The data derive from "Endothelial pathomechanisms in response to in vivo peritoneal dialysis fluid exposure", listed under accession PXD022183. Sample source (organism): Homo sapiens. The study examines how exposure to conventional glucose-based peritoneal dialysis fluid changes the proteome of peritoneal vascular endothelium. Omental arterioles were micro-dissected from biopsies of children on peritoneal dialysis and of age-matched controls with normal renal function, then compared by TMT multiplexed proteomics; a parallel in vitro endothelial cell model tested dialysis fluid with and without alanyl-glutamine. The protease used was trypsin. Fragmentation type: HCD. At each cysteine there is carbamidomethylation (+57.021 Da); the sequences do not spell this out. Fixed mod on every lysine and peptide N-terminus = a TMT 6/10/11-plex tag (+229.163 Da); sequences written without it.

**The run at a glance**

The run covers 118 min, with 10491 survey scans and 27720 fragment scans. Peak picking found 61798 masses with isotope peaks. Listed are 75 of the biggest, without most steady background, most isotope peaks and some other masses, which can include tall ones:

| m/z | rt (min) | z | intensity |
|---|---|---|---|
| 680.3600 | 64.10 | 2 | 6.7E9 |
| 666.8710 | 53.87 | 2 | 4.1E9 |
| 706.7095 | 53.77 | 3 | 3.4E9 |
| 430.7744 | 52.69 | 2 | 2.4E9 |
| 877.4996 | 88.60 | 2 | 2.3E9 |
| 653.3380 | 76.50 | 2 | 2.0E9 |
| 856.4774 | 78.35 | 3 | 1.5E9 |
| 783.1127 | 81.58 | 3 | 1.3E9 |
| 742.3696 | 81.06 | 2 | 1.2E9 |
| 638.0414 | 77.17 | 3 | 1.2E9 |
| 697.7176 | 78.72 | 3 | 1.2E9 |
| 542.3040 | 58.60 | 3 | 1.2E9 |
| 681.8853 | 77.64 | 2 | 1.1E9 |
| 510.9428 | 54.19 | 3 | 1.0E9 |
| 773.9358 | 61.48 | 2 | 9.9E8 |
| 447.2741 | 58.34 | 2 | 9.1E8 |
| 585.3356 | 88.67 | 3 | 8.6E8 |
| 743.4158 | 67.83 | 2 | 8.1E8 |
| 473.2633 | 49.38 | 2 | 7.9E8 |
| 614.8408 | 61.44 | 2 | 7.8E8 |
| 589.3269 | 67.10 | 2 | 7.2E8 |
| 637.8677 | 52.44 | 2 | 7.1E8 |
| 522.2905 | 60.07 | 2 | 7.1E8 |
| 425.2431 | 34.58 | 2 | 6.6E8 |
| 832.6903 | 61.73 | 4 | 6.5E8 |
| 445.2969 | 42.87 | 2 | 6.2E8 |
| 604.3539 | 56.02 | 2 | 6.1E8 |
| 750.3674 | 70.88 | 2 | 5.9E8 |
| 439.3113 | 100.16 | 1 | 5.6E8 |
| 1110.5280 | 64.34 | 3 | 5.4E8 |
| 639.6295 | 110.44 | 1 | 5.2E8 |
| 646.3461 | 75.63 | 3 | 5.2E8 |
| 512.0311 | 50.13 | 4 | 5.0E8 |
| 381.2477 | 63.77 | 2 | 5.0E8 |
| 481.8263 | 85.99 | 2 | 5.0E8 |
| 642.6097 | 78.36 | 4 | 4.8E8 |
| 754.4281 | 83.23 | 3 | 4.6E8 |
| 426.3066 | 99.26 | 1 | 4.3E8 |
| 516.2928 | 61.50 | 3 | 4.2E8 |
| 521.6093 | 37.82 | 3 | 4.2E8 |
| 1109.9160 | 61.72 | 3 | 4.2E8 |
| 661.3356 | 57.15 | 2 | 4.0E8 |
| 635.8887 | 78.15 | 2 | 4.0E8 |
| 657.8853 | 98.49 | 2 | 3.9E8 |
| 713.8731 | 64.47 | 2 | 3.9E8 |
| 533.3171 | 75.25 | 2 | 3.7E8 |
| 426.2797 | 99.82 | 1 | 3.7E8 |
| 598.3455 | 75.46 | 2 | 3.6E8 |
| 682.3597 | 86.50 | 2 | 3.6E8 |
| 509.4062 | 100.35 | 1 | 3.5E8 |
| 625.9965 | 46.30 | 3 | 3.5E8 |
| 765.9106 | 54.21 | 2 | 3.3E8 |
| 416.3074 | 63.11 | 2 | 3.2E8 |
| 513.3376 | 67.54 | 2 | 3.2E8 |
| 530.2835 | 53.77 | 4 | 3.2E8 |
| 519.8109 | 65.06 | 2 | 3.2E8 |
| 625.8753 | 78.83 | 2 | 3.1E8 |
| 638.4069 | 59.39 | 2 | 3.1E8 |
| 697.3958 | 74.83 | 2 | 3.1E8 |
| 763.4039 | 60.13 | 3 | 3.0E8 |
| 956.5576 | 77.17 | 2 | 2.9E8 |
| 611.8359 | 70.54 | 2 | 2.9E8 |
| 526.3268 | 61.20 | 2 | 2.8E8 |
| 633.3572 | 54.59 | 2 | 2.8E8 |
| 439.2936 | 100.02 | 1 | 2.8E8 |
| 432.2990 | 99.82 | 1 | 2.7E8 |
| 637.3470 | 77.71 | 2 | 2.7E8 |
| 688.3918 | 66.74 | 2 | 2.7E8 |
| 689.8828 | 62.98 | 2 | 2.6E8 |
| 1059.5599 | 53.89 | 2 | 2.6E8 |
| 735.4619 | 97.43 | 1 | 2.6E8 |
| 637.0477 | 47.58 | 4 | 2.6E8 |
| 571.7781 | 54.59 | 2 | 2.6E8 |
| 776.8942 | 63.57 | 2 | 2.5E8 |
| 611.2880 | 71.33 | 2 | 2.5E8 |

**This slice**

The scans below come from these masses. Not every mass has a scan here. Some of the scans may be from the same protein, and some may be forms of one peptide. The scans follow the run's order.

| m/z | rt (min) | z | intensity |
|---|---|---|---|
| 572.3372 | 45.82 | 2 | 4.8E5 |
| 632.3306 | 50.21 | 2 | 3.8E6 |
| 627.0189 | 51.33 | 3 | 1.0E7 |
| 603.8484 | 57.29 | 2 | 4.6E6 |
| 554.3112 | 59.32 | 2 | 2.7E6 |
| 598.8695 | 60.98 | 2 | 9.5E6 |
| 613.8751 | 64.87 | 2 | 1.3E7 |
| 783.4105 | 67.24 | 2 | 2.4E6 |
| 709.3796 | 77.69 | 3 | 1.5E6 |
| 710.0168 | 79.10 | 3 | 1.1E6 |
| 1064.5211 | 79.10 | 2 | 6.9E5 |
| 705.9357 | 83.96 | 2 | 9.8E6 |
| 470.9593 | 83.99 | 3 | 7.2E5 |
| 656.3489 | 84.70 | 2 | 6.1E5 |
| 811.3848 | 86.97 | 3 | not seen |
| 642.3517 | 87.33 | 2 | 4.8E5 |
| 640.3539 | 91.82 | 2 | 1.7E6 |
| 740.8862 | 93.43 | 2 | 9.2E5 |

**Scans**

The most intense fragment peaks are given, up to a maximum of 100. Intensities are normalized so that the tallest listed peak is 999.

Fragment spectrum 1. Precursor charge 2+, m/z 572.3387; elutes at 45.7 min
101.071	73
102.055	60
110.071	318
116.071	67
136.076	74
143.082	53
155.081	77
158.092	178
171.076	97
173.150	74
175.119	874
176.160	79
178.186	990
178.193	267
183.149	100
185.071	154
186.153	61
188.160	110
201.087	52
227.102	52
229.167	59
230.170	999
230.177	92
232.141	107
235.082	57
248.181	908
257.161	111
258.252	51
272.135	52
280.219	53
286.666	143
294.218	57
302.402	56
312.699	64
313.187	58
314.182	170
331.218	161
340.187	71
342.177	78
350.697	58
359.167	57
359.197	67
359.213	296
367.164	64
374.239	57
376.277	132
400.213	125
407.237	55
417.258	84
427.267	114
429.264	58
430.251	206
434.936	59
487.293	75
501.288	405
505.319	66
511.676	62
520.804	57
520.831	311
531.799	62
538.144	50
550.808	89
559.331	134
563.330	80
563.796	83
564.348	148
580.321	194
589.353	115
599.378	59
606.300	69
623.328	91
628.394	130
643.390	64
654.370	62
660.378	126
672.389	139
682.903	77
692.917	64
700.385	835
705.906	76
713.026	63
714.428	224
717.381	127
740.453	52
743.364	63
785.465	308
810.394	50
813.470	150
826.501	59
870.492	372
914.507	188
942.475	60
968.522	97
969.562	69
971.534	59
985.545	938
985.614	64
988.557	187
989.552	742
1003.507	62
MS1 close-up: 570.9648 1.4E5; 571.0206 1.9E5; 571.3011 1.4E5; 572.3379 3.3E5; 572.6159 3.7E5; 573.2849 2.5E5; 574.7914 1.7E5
Labelled peaks:
101.071: imm(Q)
102.055: imm(E)
158.092: y1-NH3
175.119: y1
230.170: tag ion
257.161: y2-NH3
313.187: int AQI
314.182: y3-NH3
331.218: a1
342.177: int AAAQ
359.213: b1
427.267: y4-NH3
430.251: b2
501.288: b3
563.330: precursor-H2O++
643.390: y6
672.389: a5
700.385: b5
714.428: y7
785.465: y8
813.470: b6
870.492: b7
969.562: b8
ID: EAAAQIGVR, 0.99
Protein: Neurogenic locus notch homolog protein 3 (NOTCH3, Q9UM47)

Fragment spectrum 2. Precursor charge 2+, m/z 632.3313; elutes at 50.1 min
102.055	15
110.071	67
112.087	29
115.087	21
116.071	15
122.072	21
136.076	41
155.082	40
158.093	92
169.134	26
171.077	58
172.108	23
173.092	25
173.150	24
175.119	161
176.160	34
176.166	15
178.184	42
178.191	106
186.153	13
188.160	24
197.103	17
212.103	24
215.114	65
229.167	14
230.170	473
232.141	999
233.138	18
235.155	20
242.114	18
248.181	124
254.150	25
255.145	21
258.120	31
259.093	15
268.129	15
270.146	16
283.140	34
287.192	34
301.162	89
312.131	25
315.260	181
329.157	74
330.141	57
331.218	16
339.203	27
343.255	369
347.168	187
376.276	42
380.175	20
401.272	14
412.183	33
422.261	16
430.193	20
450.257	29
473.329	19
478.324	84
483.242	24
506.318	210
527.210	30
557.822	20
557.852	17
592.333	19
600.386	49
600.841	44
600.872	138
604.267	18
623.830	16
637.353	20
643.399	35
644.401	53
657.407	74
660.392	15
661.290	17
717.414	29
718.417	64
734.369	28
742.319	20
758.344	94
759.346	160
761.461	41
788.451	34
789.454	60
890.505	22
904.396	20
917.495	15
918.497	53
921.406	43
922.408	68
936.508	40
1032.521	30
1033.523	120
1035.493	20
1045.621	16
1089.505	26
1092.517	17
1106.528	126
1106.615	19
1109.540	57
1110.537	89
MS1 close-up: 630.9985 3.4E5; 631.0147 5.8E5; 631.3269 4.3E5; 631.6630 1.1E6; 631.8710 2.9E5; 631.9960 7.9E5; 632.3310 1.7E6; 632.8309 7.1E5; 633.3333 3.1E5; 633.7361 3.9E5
Labelled peaks:
102.055: imm(E)
112.087: imm(R-NH3)
136.076: imm(Y)
155.082: int PG
158.093: y1-NH3
175.119: y1
212.103: int PGG
215.114: y2-NH3
230.170: tag ion
232.141: y2
283.140: int PGGA
315.260: a1
329.157: y3-H2O
330.141: y3-NH3
343.255: b1
347.168: y3
412.183: int PGGAE
478.324: a2
506.318: b2
527.210: int PGGAEN(deam)
604.267: y6
660.392: b4
661.290: y7
717.414: b5
758.344: y8
788.451: b6
917.495: b7
921.406: y9
1032.521: b8
ID: LYPGGAEN(deam)GR, 0.99
Protein: GDH/6PGL endoplasmic bifunctional protein (H6PD, O95479)

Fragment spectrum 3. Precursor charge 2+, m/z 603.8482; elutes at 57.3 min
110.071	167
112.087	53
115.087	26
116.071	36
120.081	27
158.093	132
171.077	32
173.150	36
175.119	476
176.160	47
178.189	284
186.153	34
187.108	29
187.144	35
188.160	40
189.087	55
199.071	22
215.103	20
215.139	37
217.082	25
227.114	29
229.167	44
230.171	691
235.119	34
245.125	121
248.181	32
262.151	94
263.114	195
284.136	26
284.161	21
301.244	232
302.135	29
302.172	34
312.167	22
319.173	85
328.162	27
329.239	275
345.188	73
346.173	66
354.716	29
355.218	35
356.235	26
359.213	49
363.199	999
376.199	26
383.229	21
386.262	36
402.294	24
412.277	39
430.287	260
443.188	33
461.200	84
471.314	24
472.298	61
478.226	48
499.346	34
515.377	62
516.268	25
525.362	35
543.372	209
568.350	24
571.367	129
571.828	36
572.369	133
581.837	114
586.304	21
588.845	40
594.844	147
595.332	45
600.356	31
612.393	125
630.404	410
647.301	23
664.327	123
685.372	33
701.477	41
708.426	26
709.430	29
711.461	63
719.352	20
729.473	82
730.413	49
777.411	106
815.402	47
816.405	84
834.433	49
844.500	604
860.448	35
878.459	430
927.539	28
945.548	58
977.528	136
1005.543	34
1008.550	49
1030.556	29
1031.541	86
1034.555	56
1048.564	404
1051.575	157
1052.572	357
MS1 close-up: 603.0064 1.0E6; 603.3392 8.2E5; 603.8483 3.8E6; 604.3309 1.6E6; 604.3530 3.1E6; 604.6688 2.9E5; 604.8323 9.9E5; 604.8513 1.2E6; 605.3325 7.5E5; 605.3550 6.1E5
Labelled peaks:
112.087: imm(R-NH3)
158.093: y1-NH3
171.077: int TS-H2O
175.119: y1
187.108: int SV
187.144: int TI-CO
189.087: int TS
199.071: int DT-H2O
215.103: int VD
215.139: int TI
217.082: int DT
230.171: tag ion
245.125: y2-NH3
262.151: y2
284.161: int TIS-H2O
301.244: a1
302.135: int SVD
302.172: int TIS
329.239: b1
345.188: y3-H2O
346.173: y3-NH3
363.199: y3
402.294: a2
412.277: b2-H2O
430.287: b2
461.200: y4-NH3
478.226: y4
515.377: a3
525.362: b3-H2O
543.372: b3
594.844: precursor-H2O++
595.332: precursor-NH3++
612.393: b4-H2O
630.404: b4
647.301: y6-NH3
664.327: y6
701.477: a5
711.461: b5-H2O
729.473: b5
777.411: y7
844.500: b6
860.448: y8-H2O
878.459: y8
927.539: b7-H2O
945.548: b7
ID: VTISVDTSR, 0.99
Protein: Immunoglobulin delta heavy chain (P0DOX3)

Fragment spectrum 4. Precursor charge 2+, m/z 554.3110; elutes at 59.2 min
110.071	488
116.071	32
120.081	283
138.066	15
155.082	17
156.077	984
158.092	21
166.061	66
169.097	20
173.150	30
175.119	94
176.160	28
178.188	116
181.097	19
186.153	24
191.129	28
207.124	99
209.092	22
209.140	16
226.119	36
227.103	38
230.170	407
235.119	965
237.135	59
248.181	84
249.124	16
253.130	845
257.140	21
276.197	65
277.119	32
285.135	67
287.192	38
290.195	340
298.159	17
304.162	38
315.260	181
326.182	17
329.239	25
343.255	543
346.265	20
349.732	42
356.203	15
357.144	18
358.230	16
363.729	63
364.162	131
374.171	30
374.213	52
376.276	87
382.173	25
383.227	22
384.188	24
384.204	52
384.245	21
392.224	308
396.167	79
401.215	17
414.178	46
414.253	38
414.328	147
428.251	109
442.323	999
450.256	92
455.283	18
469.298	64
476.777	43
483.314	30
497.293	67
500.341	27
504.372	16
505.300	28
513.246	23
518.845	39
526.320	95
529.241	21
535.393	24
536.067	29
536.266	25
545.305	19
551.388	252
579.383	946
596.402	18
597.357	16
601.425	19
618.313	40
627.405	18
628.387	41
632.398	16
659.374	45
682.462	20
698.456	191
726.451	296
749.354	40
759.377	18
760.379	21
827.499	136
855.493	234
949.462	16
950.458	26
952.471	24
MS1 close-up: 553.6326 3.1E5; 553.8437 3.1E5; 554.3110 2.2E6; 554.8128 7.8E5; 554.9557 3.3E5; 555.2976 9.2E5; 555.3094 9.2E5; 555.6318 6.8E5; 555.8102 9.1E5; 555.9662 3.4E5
Labelled peaks:
110.071: imm(H)
120.081: imm(F)
138.066: y1-H2O
156.077: y1
209.092: int EP-H2O
209.140: int VH-CO
227.103: int EP
230.170: tag ion
235.119: y2-H2O
237.135: int VH
249.124: int FE-CO
253.130: y2
257.140: int HF-CO
277.119: int FE
285.135: int HF
315.260: a1
343.255: b1
363.729: b4++
364.162: y3-H2O
374.171: int FEP
382.173: y3
384.204: int VHF
396.167: int HFE-H2O
414.178: int HFE
414.328: a2
428.251: b5++
442.323: b2
476.777: b6++
513.246: int VHFE
529.241: y4
545.305: precursor-H2O++
551.388: a3
579.383: b3
698.456: a4
726.451: b4
827.499: a5
855.493: b5
ID: LVHFEPH, 0.98
Protein: Mitochondrial amidoxime-reducing component 1 (MTARC1, Q5VT66)

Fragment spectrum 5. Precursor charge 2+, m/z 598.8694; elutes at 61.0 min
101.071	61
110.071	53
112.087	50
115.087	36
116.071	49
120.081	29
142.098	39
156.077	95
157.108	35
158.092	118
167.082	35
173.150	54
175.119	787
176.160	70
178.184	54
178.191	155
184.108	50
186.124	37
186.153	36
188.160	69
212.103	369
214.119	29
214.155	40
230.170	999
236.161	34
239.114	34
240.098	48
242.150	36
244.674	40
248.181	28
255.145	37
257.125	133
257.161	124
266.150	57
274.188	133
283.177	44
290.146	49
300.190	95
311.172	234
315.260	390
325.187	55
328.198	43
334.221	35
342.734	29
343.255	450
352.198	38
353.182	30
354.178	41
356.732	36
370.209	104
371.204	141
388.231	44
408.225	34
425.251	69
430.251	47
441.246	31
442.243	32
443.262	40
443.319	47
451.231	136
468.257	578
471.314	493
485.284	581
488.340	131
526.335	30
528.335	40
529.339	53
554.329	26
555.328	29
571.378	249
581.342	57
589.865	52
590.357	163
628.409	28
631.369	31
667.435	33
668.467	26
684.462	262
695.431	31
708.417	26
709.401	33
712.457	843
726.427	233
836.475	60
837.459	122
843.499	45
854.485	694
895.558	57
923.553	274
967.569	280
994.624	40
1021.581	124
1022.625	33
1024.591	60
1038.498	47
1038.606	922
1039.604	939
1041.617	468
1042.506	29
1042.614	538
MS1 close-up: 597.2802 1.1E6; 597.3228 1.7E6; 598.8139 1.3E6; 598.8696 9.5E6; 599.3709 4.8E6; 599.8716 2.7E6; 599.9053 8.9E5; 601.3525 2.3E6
Labelled peaks:
101.071: imm(Q)
112.087: imm(R-NH3)
157.108: y1-H2O
158.092: y1-NH3
175.119: y1
184.108: int PN-CO
186.124: int NV-CO
212.103: int PN
214.119: int NV
214.155: int QI-CO
230.170: tag ion
242.150: int QI
257.125: int QQ
257.161: y2-NH3
274.188: y2
311.172: int PNV
315.260: a1
325.187: int IPN
343.255: b1
370.209: int QQI
371.204: y3-NH3
388.231: y3
443.319: a2
468.257: y4-NH3
471.314: b2
485.284: y4
571.378: a3
581.342: y5-NH3
589.865: precursor-H2O++
590.357: precursor-NH3++
684.462: a4
695.431: b4-NH3
709.401: y6-NH3
712.457: b4
726.427: y6
837.459: y7-NH3
854.485: y7
895.558: a6
923.553: b6
994.624: a7
1022.625: b7
ID: IQQIPNVR, 0.99
Protein: Plexin domain-containing protein 2 (PLXDC2, Q6UX71)

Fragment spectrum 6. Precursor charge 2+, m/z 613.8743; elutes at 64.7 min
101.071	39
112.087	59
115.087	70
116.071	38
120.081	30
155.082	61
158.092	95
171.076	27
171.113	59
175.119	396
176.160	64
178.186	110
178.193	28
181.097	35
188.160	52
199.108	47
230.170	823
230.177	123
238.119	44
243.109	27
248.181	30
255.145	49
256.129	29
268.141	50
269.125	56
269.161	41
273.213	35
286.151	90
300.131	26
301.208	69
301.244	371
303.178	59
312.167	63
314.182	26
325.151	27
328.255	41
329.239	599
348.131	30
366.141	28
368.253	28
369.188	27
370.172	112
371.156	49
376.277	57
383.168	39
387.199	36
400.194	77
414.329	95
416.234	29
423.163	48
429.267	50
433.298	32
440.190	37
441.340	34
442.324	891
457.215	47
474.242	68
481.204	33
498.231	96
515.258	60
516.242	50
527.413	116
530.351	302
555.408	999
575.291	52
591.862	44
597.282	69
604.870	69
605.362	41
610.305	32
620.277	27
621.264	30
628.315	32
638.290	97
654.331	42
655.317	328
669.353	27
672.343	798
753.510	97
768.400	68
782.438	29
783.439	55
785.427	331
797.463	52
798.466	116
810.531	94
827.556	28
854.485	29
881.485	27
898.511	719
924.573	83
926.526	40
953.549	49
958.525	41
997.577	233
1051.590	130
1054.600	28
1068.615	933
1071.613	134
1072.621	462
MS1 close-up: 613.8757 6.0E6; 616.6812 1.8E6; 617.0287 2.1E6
Labelled peaks:
101.071: imm(Q)
112.087: imm(R-NH3)
158.092: y1-NH3
171.113: int PT-CO
175.119: y1
181.097: int PT-H2O
199.108: int PT
230.170: tag ion
238.119: int PTG-H2O
243.109: int NQ
256.129: int PTG
286.151: y2-NH3
300.131: int GNQ
301.244: a1
303.178: y2
329.239: b1
370.172: int PTGN
400.194: y3-NH3
414.329: a2
442.324: b2
457.215: y4-NH3
474.242: y4
498.231: int PTGNQ
527.413: a3
555.408: b3
575.291: y5
604.870: precursor-H2O++
605.362: precursor-NH3++
654.331: y6-H2O
655.317: y6-NH3
672.343: y6
753.510: b5
768.400: y7-NH3
785.427: y7
810.531: b6
881.485: y8-NH3
898.511: y8
924.573: b7
ID: VLLPTGNQR, 0.99
Protein: Smoothelin (SMTN, P53814)

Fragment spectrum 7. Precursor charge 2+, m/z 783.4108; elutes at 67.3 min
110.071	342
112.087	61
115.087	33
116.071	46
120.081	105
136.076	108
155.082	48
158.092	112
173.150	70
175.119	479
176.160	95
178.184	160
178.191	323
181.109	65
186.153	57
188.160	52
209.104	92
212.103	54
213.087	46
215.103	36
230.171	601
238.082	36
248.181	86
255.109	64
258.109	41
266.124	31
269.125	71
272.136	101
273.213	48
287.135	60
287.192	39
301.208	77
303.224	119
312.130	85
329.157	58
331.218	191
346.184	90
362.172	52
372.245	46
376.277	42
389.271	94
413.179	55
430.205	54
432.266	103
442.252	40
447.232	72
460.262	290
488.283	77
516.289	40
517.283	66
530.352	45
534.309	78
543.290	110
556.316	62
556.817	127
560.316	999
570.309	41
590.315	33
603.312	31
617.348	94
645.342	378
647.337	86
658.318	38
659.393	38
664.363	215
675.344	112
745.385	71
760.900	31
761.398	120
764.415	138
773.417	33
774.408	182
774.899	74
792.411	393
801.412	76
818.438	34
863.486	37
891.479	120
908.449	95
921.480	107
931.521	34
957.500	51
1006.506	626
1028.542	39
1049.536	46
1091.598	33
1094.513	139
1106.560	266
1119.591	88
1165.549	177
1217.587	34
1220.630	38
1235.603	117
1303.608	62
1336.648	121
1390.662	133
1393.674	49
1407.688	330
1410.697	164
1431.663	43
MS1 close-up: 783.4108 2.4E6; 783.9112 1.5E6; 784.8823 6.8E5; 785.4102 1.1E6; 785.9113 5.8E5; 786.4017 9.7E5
Labelled peaks:
112.087: imm(R-NH3)
120.081: imm(F)
158.092: y1-NH3
175.119: y1
215.103: int VD
230.171: tag ion
272.136: y2-NH3
303.224: a1
329.157: y3-NH3
331.218: b1
346.184: y3
362.172: int FVD
430.205: y4-NH3
432.266: a2
442.252: b2-H2O
447.232: y4
460.262: b2
517.283: b3
543.290: y5-NH3
560.316: y5
617.348: a4
645.342: b4
658.318: y6-NH3
675.344: y6
764.415: a5
774.408: y7
774.899: precursor-NH3++
792.411: b5
863.486: a6
891.479: b6
921.480: y8
1006.506: b7
1049.536: y9
1091.598: a8
1106.560: y10
1119.591: b8
1217.587: y11-H2O
1220.630: b9
1235.603: y11
ID: TEGQFVDLTGNR, 0.99
Protein: Mannose-binding protein C (MBL2, P11226)

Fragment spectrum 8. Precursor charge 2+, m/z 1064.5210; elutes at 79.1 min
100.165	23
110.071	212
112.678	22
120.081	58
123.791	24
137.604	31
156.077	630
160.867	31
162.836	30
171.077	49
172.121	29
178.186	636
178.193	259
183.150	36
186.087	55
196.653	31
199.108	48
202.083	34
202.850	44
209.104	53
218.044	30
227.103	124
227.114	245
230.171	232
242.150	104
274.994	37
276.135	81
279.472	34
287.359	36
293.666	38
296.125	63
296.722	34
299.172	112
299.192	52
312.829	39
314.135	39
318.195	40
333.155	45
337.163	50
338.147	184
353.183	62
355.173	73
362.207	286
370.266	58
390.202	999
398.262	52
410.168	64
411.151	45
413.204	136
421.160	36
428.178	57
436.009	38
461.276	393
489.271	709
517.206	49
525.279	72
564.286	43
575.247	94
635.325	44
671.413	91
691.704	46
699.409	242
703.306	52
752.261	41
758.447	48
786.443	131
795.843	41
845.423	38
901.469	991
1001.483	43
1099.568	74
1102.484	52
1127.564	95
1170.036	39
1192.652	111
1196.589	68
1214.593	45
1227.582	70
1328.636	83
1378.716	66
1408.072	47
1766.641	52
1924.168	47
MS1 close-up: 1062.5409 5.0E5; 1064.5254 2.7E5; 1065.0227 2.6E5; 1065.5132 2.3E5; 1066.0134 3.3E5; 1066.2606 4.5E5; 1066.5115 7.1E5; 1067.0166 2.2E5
Labelled peaks:
110.071: imm(H)
120.081: imm(F)
156.077: y1
186.087: int QG
199.108: int PE-CO
202.083: int SN
209.104: y2-H2O
227.103: int PE
227.114: y2
230.171: tag ion
242.150: int LQ
276.135: int FQ
296.125: int PES-H2O
299.172: int QGL
314.135: int PES
333.155: int FQG
337.163: y3-H2O
338.147: y3-NH3
355.173: y3
362.207: a1
390.202: b1
413.204: int PLSD
428.178: int PESN
461.276: a2
489.271: b2
525.279: y5
575.247: int PESNF
671.413: a4
699.409: b4
703.306: int PESNFQ
758.447: a5
786.443: b5
901.469: b6
1001.483: y9
1099.568: a8
1127.564: b8
1196.589: b9-H2O
1214.593: b9
1227.582: y11
1328.636: b10
ID: CVPLSDPESNFQGLQAH, 0.99
Protein: GDH/6PGL endoplasmic bifunctional protein (H6PD, O95479)

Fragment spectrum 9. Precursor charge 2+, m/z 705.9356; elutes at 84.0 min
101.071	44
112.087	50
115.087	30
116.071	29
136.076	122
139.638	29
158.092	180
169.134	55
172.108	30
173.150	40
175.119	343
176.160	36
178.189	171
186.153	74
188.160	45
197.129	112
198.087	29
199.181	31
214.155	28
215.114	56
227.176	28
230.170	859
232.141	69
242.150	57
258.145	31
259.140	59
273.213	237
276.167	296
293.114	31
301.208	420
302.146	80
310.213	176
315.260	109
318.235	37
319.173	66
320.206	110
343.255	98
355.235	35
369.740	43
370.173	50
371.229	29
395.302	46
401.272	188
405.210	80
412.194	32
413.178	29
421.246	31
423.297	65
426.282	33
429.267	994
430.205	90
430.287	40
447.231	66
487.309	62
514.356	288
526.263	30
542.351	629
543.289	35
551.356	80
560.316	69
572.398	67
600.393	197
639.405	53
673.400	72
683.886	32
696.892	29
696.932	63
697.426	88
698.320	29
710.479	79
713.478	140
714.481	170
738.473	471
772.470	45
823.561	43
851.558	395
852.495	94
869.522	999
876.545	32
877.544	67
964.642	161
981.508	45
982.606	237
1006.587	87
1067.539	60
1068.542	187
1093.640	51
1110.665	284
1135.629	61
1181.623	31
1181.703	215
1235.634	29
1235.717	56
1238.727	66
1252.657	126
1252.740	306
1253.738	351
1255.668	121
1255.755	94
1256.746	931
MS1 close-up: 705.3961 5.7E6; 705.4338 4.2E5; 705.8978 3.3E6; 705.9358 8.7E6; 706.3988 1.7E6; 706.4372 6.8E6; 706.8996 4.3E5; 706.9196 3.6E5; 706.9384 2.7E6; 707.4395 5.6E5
Labelled peaks:
101.071: imm(Q)
112.087: imm(R-NH3)
158.092: y1-NH3
169.134: int PV-CO
175.119: y1
197.129: int PV
199.181: int LL-CO
214.155: int QL-CO
215.114: y2-NH3
227.176: int LL
230.170: tag ion
232.141: y2
242.150: int QL
273.213: a1
301.208: b1
302.146: y3-NH3
310.213: int LPV
319.173: y3
355.235: int LLQ
401.272: a2
423.297: int LPVL
429.267: b2
430.205: y4-NH3
447.231: y4
514.356: a3
542.351: b3
543.289: y5-NH3
551.356: int PVLLQ
560.316: y5
639.405: b4
673.400: y6
696.932: precursor-H2O++
697.426: precursor-NH3++
710.479: a5
738.473: b5
772.470: y7
823.561: a6
851.558: b6
852.495: y8-NH3
869.522: y8
964.642: b7
982.606: y9
1093.640: y10-NH3
1110.665: y10
ID: AQLPVLLQSGR, 0.99
Protein: Collagen alpha-1(XXI) chain (COL21A1, Q96P44)
Probably mixed in: ISGLIYEETR (2+), giving y2 276.167, y3 405.210, b2 430.287, b3 487.309, b4 600.393, b5 713.478, b6 876.545, y9 1067.539

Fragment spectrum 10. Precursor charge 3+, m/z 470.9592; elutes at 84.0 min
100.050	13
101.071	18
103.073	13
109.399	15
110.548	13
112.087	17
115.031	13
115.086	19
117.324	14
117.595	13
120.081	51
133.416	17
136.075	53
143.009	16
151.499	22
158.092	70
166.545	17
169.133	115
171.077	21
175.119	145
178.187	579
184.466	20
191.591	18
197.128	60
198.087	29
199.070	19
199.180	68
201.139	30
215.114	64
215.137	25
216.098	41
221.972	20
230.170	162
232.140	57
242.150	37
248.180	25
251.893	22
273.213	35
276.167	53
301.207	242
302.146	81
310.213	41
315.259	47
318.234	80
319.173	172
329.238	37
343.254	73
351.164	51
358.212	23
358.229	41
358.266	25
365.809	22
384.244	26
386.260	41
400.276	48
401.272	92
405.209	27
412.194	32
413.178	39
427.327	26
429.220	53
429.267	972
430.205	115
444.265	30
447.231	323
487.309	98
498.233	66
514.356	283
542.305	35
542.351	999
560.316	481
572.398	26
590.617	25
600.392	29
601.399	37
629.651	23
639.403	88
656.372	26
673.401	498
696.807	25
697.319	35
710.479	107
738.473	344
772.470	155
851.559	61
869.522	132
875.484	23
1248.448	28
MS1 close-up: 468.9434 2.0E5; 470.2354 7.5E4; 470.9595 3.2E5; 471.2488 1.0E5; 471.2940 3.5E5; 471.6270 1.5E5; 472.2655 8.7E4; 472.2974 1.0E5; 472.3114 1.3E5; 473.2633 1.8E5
The same neutral mass as scan 9, in a different charge state and at about the same time. Recurring here: that scan's y1, y2, y3, y4, y5, y6, y7 and y8.
Labelled peaks:
101.071: imm(Q)
112.087: imm(R-NH3)
158.092: y1-NH3
169.133: int PV-CO
175.119: y1
197.128: int PV
198.087: int QS-H2O
215.114: y2-NH3
216.098: int QS
230.170: tag ion
232.140: y2
242.150: int QL
273.213: a1
301.207: b1
302.146: y3-NH3
310.213: int LPV
319.173: y3
401.272: a2
429.220: y4-H2O
429.267: b2
430.205: y4-NH3
447.231: y4
514.356: a3
542.305: y5-H2O
542.351: b3
560.316: y5
639.403: b4
656.372: y6-NH3
673.401: y6
710.479: a5
738.473: b5
772.470: y7
851.559: b6
869.522: y8
ID: AQLPVLLQSGR, 0.99
Protein: Collagen alpha-1(XXI) chain (COL21A1, Q96P44)
Probably mixed in: ISGLIYEETR (3+), giving y2 276.167, y3 405.209, b3 487.309, b4 600.392, y5 697.319

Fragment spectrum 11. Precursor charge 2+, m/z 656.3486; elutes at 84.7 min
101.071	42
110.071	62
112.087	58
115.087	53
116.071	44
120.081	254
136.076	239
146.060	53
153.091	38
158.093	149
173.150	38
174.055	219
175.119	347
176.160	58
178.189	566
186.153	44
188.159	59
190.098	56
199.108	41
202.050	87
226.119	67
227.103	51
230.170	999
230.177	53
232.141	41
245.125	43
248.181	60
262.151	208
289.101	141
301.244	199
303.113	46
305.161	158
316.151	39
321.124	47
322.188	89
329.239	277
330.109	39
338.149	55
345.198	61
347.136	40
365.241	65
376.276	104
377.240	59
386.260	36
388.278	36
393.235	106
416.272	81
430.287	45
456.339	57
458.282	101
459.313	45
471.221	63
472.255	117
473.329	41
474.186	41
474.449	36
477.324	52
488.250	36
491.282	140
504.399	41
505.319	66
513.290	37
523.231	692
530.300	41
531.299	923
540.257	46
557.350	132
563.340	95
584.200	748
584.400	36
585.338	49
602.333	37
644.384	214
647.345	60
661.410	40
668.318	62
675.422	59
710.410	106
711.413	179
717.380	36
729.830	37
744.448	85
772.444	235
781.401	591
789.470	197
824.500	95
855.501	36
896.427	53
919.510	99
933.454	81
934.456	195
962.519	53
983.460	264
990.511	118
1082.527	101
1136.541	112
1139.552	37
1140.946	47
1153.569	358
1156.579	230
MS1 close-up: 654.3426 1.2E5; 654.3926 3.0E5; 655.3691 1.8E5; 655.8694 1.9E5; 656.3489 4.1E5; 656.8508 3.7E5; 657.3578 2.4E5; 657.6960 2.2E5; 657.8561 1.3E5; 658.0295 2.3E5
Labelled peaks:
101.071: imm(Q)
112.087: imm(R-NH3)
120.081: imm(F)
158.093: y1-NH3
175.119: y1
230.170: tag ion
301.244: a1
305.161: y2-NH3
316.151: int SDI
322.188: y2
329.239: b1
388.278: a2
416.272: b2
513.290: b3-H2O
523.231: y3-NH3
531.299: b3
540.257: y3
644.384: b4
647.345: precursor-H2O++
668.318: y4
744.448: a5
772.444: b5
781.401: y5
896.427: y6
962.519: a6
983.460: y7
990.511: b6
ID: VSDIQW(diox)FR, 0.90
Protein: Phosphomevalonate kinase (PMVK, Q15126)

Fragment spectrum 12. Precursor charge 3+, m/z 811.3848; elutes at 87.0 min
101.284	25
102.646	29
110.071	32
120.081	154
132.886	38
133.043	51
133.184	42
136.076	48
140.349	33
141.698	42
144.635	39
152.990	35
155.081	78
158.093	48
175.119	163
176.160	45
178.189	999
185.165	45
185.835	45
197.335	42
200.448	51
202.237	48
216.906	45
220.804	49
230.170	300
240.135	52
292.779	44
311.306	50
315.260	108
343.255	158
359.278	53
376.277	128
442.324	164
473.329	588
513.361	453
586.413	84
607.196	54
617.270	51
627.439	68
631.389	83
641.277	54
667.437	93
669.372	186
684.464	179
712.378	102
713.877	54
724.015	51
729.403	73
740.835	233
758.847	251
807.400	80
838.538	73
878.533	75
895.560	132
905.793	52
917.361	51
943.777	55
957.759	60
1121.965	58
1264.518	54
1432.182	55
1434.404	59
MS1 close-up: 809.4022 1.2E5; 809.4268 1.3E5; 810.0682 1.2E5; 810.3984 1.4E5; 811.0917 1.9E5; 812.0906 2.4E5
Labelled peaks: none made
ID: unknown

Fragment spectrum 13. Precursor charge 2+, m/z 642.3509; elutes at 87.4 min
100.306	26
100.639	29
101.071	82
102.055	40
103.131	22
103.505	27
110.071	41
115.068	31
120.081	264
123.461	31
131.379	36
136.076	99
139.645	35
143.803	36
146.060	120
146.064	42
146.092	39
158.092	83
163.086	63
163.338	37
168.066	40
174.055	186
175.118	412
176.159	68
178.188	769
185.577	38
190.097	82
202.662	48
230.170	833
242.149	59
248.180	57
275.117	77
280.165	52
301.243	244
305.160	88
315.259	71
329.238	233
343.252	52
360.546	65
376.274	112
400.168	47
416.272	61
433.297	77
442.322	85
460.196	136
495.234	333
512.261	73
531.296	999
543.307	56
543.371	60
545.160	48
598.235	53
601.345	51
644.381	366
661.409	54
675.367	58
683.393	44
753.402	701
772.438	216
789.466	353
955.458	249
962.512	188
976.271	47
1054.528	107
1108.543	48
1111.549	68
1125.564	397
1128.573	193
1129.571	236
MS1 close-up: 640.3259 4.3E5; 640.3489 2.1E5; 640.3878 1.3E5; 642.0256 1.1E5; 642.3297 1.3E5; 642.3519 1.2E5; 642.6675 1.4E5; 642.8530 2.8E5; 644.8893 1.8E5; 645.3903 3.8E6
Relative to scan 11, the neutral mass is about 28.00 Da lighter. The peaks in common include scan 11's b1, b2, b3, b4, b5 and y1. Moved by the same mass: scan 11's b6 to 962.512, y3 to 512.261, y5 to 753.402, y7 to 955.458.
Labelled peaks:
101.071: imm(Q)
120.081: imm(F)
158.092: y1-NH3
175.118: y1
230.170: tag ion
242.149: int IQ
301.243: a1
305.160: y2-NH3
329.238: b1
416.272: b2
495.234: y3-NH3
512.261: y3
531.296: b3
644.381: b4
753.402: y5
772.438: b5
955.458: y7
962.512: b6
ID: VSDIQW(kyn)FR, 0.90
Protein: Phosphomevalonate kinase (PMVK, Q15126)

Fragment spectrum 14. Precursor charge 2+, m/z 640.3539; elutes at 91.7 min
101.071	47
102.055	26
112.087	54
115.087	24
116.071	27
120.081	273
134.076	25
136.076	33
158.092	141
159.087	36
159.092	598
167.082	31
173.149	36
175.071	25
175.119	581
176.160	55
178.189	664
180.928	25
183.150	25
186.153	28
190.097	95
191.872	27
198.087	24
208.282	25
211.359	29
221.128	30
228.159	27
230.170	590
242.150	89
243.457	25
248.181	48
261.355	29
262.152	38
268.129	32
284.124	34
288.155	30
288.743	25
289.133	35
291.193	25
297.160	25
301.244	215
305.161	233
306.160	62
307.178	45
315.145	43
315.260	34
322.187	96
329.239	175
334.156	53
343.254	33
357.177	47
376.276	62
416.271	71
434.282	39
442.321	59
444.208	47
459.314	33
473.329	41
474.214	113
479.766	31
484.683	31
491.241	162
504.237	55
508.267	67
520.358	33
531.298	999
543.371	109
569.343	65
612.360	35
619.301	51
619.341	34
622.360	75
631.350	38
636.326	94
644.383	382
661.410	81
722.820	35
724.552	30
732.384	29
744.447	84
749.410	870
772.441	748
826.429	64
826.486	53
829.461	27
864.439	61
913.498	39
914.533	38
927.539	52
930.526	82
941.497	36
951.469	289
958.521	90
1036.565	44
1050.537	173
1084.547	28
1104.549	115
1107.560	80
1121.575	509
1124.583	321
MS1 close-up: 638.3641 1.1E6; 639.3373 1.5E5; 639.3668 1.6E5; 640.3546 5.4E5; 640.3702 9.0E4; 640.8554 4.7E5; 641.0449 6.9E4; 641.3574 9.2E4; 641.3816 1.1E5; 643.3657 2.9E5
Against scan 13, the neutral mass is about 3.99 Da lighter. The peaks in common include that scan's b1, b2, b3, b4, b5 and y1. Moved by the same mass: scan 13's b6 to 958.521, y3 to 508.267, y5 to 749.410, y7 to 951.469.
Labelled peaks:
101.071: imm(Q)
112.087: imm(R-NH3)
120.081: imm(F)
158.092: y1-NH3
159.092: imm(W)
175.119: y1
230.170: tag ion
242.150: int IQ
301.244: a1
305.161: y2-NH3
306.160: int WF-CO
315.145: int QW
322.187: y2
329.239: b1
334.156: int WF
357.177: int DIQ
416.271: b2
444.208: int SDIQ
491.241: y3-NH3
508.267: y3
531.298: b3
619.301: y4-NH3
631.350: precursor-H2O++
636.326: y4
644.383: b4
732.384: y5-NH3
744.447: a5
749.410: y5
772.441: b5
864.439: y6
930.526: a6
941.497: b6-NH3
951.469: y7
958.521: b6
ID: VSDIQWFR, 0.99
Protein: Phosphomevalonate kinase (PMVK, Q15126)

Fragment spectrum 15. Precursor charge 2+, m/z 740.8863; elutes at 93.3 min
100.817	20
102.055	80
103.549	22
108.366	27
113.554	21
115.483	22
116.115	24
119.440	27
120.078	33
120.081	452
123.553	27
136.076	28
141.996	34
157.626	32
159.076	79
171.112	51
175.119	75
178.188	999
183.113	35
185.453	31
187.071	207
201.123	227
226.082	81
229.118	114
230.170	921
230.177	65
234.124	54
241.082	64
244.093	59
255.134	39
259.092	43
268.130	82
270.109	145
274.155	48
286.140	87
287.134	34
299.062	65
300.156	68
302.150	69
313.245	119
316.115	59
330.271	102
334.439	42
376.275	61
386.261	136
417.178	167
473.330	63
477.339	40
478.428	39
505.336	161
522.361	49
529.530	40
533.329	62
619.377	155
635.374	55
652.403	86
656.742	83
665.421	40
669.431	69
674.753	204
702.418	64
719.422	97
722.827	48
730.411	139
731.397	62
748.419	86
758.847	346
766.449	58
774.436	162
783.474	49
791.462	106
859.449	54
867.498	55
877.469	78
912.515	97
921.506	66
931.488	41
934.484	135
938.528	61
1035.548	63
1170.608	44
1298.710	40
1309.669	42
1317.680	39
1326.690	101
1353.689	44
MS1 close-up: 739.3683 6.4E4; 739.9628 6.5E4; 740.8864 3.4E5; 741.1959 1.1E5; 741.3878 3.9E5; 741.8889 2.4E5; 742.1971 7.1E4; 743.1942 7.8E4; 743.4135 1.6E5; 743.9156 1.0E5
Labelled peaks: none made
ID: no reliable match

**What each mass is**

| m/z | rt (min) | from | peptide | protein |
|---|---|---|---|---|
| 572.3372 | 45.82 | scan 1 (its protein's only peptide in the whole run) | EAAAQIGVR | NOTCH3 (rests on one peptide) |
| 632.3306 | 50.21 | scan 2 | LYPGGAEN(deam)GR | H6PD |
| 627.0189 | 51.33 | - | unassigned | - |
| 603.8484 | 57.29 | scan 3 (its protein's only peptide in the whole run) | VTISVDTSR | Immunoglobulin delta heavy chain (P0DOX3) (rests on one peptide) |
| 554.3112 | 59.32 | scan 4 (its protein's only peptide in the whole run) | LVHFEPH | MTARC1 (rests on one peptide) |
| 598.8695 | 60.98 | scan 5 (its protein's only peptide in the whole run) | IQQIPNVR | PLXDC2 (rests on one peptide) |
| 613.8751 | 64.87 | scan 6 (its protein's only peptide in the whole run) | VLLPTGNQR | SMTN (rests on one peptide) |
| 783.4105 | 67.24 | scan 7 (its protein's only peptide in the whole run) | TEGQFVDLTGNR | MBL2 (rests on one peptide) |
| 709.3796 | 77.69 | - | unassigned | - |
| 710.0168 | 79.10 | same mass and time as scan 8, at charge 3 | CVPLSDPESNFQGLQAH | H6PD |
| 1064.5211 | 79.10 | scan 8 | CVPLSDPESNFQGLQAH | H6PD |
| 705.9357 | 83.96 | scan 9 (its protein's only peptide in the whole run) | AQLPVLLQSGR | COL21A1 (rests on one peptide) |
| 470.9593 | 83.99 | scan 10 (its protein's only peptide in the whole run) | AQLPVLLQSGR | COL21A1 (rests on one peptide) |
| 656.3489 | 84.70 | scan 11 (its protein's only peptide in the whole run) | VSDIQW(diox)FR | PMVK (rests on one peptide) |
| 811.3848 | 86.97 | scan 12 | unassigned | - |
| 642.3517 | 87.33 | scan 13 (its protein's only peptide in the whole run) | VSDIQW(kyn)FR | PMVK (rests on one peptide) |
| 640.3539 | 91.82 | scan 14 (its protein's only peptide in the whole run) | VSDIQWFR | PMVK (rests on one peptide) |
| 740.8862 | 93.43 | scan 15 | unassigned | - |

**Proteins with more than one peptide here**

- Scans 2 and 8: 2 peptides of GDH/6PGL endoplasmic bifunctional protein (H6PD, O95479). These scans cover residues 500-509 and 623-639 of its 791 residues.